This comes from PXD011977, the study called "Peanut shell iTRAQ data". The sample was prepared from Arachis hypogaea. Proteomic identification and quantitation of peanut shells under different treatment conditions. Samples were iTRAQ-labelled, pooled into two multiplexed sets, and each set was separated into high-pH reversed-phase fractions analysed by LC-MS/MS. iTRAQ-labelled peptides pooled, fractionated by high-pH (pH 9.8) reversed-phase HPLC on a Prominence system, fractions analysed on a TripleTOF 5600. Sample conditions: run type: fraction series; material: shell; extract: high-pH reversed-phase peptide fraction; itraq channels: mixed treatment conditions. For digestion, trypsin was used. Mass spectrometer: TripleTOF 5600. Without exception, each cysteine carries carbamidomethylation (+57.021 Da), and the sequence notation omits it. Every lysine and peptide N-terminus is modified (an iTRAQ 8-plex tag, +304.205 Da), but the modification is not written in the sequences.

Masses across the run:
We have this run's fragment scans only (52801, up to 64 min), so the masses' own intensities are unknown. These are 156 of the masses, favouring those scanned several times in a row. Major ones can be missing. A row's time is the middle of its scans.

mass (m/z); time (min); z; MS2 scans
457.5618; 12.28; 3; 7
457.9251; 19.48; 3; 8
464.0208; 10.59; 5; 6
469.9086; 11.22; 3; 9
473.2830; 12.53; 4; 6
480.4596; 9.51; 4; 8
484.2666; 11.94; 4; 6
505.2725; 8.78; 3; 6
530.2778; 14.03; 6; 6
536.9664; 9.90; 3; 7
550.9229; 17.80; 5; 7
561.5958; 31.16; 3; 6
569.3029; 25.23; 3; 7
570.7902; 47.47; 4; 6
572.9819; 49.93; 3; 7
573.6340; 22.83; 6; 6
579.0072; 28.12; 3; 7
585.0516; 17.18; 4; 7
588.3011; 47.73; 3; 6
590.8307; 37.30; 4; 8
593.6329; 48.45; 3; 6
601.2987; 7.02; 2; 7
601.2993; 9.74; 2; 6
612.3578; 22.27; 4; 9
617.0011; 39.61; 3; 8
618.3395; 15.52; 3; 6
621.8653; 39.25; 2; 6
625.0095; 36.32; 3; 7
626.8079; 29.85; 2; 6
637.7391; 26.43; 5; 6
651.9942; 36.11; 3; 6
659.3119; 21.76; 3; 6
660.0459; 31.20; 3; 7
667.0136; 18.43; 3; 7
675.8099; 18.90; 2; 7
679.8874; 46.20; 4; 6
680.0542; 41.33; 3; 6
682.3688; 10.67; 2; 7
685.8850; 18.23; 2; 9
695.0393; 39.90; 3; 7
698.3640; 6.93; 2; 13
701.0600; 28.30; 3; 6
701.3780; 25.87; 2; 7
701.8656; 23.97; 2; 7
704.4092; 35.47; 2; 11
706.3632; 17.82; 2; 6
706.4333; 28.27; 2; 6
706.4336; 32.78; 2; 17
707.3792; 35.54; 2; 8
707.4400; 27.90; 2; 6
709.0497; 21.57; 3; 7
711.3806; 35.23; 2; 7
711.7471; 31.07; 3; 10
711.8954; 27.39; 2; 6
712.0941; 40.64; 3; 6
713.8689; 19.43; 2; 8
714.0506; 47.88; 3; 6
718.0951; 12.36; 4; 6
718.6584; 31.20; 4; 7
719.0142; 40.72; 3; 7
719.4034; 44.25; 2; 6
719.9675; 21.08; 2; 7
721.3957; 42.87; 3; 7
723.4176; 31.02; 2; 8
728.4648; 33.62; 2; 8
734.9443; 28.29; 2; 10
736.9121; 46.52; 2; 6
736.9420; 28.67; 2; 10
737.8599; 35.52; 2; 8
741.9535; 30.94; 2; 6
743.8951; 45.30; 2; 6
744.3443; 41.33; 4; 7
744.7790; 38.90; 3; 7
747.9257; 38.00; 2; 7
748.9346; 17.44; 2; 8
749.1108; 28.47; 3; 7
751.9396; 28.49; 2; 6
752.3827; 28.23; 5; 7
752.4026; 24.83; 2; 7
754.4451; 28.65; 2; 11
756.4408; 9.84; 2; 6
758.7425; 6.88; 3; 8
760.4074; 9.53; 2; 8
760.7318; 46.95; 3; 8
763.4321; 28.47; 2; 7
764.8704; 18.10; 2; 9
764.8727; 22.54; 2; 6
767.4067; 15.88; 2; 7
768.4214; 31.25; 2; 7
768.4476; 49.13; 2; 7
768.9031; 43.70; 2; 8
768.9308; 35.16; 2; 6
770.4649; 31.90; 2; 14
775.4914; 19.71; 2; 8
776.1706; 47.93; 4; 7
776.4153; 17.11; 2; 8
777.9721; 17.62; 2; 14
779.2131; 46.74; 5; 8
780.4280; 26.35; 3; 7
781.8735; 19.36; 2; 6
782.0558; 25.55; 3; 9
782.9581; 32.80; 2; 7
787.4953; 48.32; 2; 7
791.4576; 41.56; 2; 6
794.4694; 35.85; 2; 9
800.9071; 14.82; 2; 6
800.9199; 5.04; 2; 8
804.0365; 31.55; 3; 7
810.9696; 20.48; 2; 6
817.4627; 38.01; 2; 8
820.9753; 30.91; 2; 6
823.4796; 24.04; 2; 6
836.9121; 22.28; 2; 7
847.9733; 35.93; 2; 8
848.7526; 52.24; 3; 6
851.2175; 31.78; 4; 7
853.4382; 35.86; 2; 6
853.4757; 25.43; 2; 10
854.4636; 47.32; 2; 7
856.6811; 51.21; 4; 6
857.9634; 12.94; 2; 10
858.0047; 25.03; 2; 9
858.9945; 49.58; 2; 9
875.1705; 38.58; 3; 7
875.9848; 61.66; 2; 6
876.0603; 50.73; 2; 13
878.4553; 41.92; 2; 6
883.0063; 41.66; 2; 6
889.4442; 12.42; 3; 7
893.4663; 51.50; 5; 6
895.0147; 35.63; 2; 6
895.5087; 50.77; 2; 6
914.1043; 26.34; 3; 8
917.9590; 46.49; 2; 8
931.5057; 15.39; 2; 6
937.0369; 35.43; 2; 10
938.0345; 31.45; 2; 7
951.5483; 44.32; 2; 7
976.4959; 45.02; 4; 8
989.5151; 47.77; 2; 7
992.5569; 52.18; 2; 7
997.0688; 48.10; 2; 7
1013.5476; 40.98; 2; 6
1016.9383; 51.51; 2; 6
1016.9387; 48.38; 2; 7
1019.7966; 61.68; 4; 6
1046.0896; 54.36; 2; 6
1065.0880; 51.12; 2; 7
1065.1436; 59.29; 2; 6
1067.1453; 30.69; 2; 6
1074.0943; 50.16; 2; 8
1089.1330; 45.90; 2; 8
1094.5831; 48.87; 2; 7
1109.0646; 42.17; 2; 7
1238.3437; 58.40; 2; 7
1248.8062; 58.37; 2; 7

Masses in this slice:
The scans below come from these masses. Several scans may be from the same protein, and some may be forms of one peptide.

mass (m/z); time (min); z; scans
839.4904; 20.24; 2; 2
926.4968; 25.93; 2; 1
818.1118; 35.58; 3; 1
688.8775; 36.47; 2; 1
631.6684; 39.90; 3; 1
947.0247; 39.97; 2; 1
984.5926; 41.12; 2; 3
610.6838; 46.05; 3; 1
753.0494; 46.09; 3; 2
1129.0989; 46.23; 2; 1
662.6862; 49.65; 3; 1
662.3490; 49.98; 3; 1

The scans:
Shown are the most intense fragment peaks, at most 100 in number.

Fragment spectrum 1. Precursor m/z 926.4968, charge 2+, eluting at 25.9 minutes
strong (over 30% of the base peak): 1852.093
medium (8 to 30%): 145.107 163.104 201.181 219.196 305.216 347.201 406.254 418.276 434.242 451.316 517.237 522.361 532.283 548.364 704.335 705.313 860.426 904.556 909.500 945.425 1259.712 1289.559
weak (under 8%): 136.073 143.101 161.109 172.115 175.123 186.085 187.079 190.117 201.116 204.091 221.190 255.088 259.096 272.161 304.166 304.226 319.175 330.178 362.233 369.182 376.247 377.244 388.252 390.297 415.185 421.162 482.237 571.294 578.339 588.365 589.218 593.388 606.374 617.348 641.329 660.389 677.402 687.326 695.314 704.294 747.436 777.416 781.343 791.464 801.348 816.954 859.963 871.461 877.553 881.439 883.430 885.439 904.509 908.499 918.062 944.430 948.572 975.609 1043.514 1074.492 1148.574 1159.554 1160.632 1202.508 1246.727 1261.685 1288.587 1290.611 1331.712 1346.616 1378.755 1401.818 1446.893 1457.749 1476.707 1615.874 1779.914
Candidates, best first: no reliable match

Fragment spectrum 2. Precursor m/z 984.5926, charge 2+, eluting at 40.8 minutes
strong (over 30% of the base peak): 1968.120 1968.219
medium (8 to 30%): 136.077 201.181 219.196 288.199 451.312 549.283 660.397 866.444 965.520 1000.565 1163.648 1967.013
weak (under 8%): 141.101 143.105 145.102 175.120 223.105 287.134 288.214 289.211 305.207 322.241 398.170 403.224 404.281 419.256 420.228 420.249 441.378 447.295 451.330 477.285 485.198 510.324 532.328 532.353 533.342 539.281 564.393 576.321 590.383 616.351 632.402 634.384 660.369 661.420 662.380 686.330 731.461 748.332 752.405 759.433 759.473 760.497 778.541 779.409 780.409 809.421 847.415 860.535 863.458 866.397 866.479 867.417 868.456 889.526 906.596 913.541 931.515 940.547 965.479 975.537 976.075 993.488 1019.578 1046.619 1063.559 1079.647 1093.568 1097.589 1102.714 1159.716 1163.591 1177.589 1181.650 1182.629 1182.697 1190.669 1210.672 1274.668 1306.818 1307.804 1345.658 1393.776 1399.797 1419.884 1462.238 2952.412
Candidates, best first:
  DEIFGPVQTILK 90%
Fragment annotation: y1 at 451.312; y2 at 564.393; y4 at 778.541; y5 at 906.596; y7 at 1102.714; y8 at 1159.716; y9 at 1306.818; y10 at 1419.884; b2 at 549.283; b4 at 809.421; b5 at 866.444; b9-NH3 at 1274.668; a3 at 634.384; p-NH3++ at 976.075

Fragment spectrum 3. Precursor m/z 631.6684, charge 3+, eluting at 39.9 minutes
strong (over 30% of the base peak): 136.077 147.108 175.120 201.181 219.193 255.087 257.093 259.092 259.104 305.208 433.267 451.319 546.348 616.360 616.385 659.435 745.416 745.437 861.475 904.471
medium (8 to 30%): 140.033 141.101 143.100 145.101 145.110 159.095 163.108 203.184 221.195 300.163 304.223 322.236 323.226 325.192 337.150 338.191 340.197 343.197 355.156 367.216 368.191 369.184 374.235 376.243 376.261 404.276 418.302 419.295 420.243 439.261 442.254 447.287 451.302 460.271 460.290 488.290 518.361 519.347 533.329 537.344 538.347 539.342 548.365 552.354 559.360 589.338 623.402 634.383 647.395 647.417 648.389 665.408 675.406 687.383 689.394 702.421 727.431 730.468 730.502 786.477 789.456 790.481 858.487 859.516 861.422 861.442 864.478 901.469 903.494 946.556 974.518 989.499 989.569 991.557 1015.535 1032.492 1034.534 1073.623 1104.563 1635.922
Candidates, best first:
  QILAMQDSITALER 99%
Fragment annotation: y1 at 175.120; y4 at 488.290; y5 at 589.338; y6 at 702.421; y7 at 789.456; y8 at 904.471; b1 at 433.267; b2 at 546.348; b3 at 659.435; b4 at 730.468; b6 at 989.569; y6-NH3++ at 343.197; a2 at 518.361

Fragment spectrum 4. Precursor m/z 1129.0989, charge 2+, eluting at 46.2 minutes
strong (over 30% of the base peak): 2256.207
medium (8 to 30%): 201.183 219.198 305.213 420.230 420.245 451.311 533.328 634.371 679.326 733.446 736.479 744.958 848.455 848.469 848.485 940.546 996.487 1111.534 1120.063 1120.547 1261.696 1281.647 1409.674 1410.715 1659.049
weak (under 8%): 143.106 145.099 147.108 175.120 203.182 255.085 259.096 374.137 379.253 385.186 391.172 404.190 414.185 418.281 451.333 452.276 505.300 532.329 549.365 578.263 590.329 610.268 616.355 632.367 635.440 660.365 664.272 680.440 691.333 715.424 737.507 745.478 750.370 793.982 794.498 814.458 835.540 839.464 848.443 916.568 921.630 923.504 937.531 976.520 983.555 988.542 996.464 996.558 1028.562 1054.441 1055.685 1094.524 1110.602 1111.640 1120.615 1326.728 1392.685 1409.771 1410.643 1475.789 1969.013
Candidates, best first:
  DLTVDQGLDFVATMNSAR 99%
Fragment annotation: y1 at 175.120; y5 at 578.263; y6 at 679.326; y7 at 750.370; y9 at 996.487; y10 at 1111.534; y12 at 1281.647; y13 at 1409.674; b1 at 420.245; b2 at 533.328; b3 at 634.371; b4 at 733.446; b5 at 848.469; b6 at 976.520; y13-NH3 at 1392.685; b3-H2O at 616.355; b4-H2O at 715.424; p-H2O++ at 1120.063; p-NH3++ at 1120.547; tag ion at 305.213

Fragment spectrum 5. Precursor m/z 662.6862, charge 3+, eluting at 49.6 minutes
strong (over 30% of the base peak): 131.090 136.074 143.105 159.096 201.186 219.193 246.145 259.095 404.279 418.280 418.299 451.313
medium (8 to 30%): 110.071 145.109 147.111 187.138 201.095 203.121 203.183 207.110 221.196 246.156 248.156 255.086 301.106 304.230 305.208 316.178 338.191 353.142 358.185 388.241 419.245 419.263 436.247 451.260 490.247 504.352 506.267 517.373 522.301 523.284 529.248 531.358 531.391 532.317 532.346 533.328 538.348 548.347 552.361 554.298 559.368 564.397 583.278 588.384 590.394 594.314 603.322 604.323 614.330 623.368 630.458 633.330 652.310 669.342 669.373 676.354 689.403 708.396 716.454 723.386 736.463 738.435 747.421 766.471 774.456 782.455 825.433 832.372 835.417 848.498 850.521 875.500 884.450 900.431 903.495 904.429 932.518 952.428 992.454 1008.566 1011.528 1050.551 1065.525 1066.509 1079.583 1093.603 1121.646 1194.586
Candidates, best first:
  NLEIEANDIFAIYR with an M+1 precursor 80%
  something unlisted 20%
Fragment annotation: y3 at 451.260; y4 at 522.301; y5 at 669.373; y6 at 782.455; y8 at 1011.528; y8++ at 506.267; b1 at 419.263; b2 at 532.346; b4 at 774.456; b5 at 903.495; y9-NH3 at 1065.525; y10-NH3 at 1194.586; a2 at 504.352; immonium Y at 136.074

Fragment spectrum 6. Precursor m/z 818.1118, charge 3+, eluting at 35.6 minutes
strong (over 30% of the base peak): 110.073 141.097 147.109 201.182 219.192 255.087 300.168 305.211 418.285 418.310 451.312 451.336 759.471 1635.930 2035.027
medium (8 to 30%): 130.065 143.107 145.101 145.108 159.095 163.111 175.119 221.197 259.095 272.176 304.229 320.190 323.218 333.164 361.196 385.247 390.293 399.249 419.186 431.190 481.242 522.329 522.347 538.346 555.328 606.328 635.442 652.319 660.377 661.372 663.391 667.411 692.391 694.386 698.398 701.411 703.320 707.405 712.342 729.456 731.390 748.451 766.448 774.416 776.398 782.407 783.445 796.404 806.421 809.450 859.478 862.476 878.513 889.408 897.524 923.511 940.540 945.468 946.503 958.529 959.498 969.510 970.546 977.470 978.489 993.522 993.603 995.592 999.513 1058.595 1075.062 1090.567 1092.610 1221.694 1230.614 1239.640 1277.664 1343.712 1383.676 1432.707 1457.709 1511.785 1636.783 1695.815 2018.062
Candidates, best first:
  IPPFHVNIGDIYDESK 99%
Fragment annotation: y1 at 451.312; y2 at 538.346; y4 at 782.407; y5 at 945.468; y8 at 1230.614; y9 at 1343.712; y10 at 1457.709; y14++ at 969.510; y15 at 2035.027; b4 at 759.471; b6 at 995.592; b7++ at 555.328; b5-H2O at 878.513; b7-NH3 at 1092.610; a1 at 390.293; immonium H at 110.073; tag ion at 305.211

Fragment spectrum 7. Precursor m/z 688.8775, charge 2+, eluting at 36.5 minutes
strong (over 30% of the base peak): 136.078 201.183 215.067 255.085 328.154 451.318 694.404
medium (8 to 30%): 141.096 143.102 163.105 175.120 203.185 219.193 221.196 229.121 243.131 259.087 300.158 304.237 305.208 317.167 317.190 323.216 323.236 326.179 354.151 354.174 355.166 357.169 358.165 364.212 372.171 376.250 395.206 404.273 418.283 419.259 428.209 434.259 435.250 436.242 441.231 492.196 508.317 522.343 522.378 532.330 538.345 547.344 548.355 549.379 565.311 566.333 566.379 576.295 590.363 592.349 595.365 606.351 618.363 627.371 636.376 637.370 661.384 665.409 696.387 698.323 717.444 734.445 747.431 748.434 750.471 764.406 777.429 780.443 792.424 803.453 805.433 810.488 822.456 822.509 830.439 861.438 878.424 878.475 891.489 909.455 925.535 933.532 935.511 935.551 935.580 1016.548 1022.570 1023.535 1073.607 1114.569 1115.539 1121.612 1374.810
Candidates, best first: not identified

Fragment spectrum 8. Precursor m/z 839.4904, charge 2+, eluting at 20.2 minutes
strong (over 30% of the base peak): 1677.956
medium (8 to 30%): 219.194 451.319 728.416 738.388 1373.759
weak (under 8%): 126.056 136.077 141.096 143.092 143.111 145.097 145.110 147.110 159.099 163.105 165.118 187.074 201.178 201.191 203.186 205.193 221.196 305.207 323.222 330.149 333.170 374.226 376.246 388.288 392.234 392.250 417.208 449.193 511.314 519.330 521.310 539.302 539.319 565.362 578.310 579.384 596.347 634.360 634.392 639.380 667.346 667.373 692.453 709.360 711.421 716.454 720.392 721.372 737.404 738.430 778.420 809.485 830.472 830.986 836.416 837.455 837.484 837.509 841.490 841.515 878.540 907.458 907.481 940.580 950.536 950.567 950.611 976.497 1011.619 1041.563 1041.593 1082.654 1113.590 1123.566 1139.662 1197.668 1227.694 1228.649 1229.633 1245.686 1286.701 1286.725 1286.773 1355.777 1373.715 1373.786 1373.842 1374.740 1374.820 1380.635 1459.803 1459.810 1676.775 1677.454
Candidates, best first:
  SFGAAVIYNK 99%
Fragment annotation: y1 at 451.319; y2 at 565.362; y3 at 728.416; y4 at 841.515; y5 at 940.580; y6 at 1011.619; y7 at 1082.654; y8 at 1139.662; y9 at 1286.725; b1 at 392.250; b2 at 539.319; b4 at 667.373; b6 at 837.484; b7 at 950.567; b2-H2O at 521.310; b5-H2O at 720.392; a2 at 511.314; a4 at 639.380; a6 at 809.485; p-H2O++ at 830.472; p-NH3++ at 830.986; immonium Y at 136.077

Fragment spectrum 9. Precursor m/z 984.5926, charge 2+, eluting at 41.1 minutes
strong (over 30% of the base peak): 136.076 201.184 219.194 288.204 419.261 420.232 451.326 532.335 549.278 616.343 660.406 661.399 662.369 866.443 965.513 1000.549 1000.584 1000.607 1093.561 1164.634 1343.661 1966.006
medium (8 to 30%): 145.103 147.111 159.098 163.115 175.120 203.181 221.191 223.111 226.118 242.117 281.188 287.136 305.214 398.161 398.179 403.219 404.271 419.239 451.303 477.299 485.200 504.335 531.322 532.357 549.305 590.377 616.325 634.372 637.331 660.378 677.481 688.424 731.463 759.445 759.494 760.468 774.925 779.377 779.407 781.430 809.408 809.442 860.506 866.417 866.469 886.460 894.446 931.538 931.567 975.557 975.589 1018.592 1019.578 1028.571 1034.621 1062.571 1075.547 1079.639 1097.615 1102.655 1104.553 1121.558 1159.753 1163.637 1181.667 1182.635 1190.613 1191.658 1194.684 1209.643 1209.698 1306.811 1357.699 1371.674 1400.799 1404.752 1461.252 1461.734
Candidates, best first:
  DEIFGPVQTILK 99%
Fragment annotation: y1 at 451.326; y3 at 677.481; y8 at 1159.753; y9 at 1306.811; b1 at 420.232; b2 at 549.278; b3 at 662.369; b4 at 809.442; b5 at 866.469; b7 at 1062.571; b8 at 1190.613; b10 at 1404.752; a3 at 634.372; p-H2O++ at 975.589; tag ion at 305.214

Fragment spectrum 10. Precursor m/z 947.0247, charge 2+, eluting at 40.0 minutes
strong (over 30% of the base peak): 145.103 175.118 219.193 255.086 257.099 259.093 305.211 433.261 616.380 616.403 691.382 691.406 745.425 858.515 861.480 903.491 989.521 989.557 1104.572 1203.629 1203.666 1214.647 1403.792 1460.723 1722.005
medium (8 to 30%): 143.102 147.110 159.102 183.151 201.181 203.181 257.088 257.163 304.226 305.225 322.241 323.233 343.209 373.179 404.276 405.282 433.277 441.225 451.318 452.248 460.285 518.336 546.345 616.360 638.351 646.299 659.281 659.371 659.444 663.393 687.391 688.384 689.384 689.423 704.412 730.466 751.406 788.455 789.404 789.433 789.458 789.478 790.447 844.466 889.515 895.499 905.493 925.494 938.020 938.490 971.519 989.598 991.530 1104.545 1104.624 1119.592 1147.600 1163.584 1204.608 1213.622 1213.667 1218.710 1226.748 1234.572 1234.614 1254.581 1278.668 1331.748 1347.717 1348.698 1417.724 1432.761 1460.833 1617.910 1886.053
The same neutral mass as scan 3, in a different charge state and at about the same time. Recurring here: that scan's b1, b2, b3, b4, b6, y1 and y7.
Candidates, best first:
  QILAMQDSITALER 90%
Fragment annotation: y1 at 175.118; y7 at 789.458; y10 at 1163.584; y11 at 1234.614; y12 at 1347.717; b1 at 433.277; b2 at 546.345; b3 at 659.444; b4 at 730.466; b6 at 989.557; b7 at 1104.624; a1 at 405.282; p-H2O++ at 938.020

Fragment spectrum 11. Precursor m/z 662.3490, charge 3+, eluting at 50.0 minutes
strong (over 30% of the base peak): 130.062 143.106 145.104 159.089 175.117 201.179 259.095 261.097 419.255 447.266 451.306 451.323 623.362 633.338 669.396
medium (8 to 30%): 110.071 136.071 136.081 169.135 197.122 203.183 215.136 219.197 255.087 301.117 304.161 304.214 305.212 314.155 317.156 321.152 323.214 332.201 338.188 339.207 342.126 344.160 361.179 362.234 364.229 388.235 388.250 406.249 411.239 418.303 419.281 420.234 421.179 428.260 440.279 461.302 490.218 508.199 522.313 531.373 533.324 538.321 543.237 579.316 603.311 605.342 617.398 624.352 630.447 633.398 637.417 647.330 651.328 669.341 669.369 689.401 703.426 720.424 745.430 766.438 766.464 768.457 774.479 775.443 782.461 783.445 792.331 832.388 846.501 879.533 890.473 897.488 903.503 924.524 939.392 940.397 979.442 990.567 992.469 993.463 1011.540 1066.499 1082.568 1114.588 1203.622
Candidates, best first:
  NLEIEANDIFAIYR 90%
Fragment annotation: y1 at 175.117; y2 at 338.188; y4 at 522.313; y5 at 669.369; y6 at 782.461; y7 at 897.488; y8 at 1011.540; y9 at 1082.568; b1 at 419.255; b4 at 774.479; b5 at 903.503; b8 at 1203.622; y2-NH3 at 321.152; a3 at 633.398; tag ion at 305.212

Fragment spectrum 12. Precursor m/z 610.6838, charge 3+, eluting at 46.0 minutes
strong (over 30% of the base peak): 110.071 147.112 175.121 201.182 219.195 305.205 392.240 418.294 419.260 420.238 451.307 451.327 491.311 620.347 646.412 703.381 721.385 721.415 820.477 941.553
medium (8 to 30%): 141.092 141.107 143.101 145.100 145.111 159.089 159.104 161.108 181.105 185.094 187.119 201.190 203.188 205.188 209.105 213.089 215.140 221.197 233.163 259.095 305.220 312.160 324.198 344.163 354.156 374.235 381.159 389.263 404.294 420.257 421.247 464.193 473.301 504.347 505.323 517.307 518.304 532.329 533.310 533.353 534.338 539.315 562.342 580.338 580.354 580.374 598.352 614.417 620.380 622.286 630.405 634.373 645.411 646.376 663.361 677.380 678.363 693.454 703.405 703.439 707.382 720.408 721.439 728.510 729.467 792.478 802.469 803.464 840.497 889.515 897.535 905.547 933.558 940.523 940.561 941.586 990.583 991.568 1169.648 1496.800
Candidates, best first:
  SVETVLGFIEK 99%
Fragment annotation: y2 at 580.354; y3 at 693.454; y4 at 840.497; y5 at 897.535; b1 at 392.240; b2 at 491.311; b3 at 620.347; b4 at 721.415; b5 at 820.477; b6 at 933.558; b7 at 990.583; y2-H2O at 562.342; b2-H2O at 473.301; b4-H2O at 703.381; b5-H2O at 802.469; a5 at 792.478

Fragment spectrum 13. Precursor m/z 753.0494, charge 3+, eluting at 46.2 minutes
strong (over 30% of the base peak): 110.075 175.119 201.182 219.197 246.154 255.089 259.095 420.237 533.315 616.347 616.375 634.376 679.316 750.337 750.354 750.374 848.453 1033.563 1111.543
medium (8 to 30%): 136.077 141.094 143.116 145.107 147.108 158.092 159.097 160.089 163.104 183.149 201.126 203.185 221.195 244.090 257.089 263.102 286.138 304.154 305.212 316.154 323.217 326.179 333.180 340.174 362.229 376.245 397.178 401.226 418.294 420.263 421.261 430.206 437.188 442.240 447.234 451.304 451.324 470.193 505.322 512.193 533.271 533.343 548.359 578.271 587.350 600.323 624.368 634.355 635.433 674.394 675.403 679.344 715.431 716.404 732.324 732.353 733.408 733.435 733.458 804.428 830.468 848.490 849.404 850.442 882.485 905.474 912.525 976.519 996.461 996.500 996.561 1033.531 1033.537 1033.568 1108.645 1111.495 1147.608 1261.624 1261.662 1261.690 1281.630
Same neutral mass as scan 4, at another charge and at about the same time. Recurring here: that scan's b5, b6, y1, y5, y6, y7, y9 and y12.
Candidates, best first:
  DLTVDQGLDFVATMNSAR 99%
Fragment annotation: y1 at 175.119; y2 at 246.154; y4 at 447.234; y5 at 578.271; y6 at 679.316; y7 at 750.354; y9 at 996.500; y12 at 1281.630; b1 at 420.237; b2 at 533.315; b3 at 634.376; b4 at 733.435; b5 at 848.453; b6 at 976.519; b7 at 1033.537; b9 at 1261.662; y1-NH3 at 158.092; y4-NH3 at 430.206; y7-H2O at 732.353; b4-H2O at 715.431; b5-H2O at 830.468; a2 at 505.322; internal GLD at 286.138; tag ion at 305.212

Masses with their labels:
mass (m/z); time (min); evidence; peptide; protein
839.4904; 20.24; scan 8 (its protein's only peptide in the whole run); SFGAAVIYNK; Aquaporin (A0A445E4L0) (rests on one peptide)
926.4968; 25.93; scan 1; no label; -
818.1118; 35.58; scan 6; IPPFHVNIGDIYDESK; rRNA biogenesis protein RRP5 (A0A445E5L4)
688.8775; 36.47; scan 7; no label; -
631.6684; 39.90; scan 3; QILAMQDSITALER; Delta(3,5)-Delta(2,4)-dienoyl-CoA isomerase (A0A445BDI0)
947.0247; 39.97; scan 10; QILAMQDSITALER; Delta(3,5)-Delta(2,4)-dienoyl-CoA isomerase (A0A445BDI0)
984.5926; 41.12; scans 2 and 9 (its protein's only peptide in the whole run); DEIFGPVQTILK; aldehyde dehydrogenase (NAD(+)) (A0A445D0R5) (rests on one peptide)
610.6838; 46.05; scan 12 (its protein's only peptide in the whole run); SVETVLGFIEK; Serine hydrolase domain-containing protein (A0A444WWA6) (rests on one peptide)
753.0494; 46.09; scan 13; DLTVDQGLDFVATMNSAR; Delta(3,5)-Delta(2,4)-dienoyl-CoA isomerase (A0A445BDI0)
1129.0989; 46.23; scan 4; DLTVDQGLDFVATMNSAR; Delta(3,5)-Delta(2,4)-dienoyl-CoA isomerase (A0A445BDI0)
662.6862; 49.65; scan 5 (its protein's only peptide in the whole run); NLEIEANDIFAIYR with an M+1 precursor (uncertain); F-actin-capping protein subunit beta (A0A445BD87), if the peptide is right (rests on one peptide)
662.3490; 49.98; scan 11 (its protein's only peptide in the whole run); NLEIEANDIFAIYR; F-actin-capping protein subunit beta (A0A445BD87) (rests on one peptide)

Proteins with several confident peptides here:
- Scans 3, 4, 10 and 13: 2 peptides of Delta(3,5)-Delta(2,4)-dienoyl-CoA isomerase (Ahy_A09g041696, A0A445BDI0). These scans cover residues 93-106 and 231-248 of its 272 residues.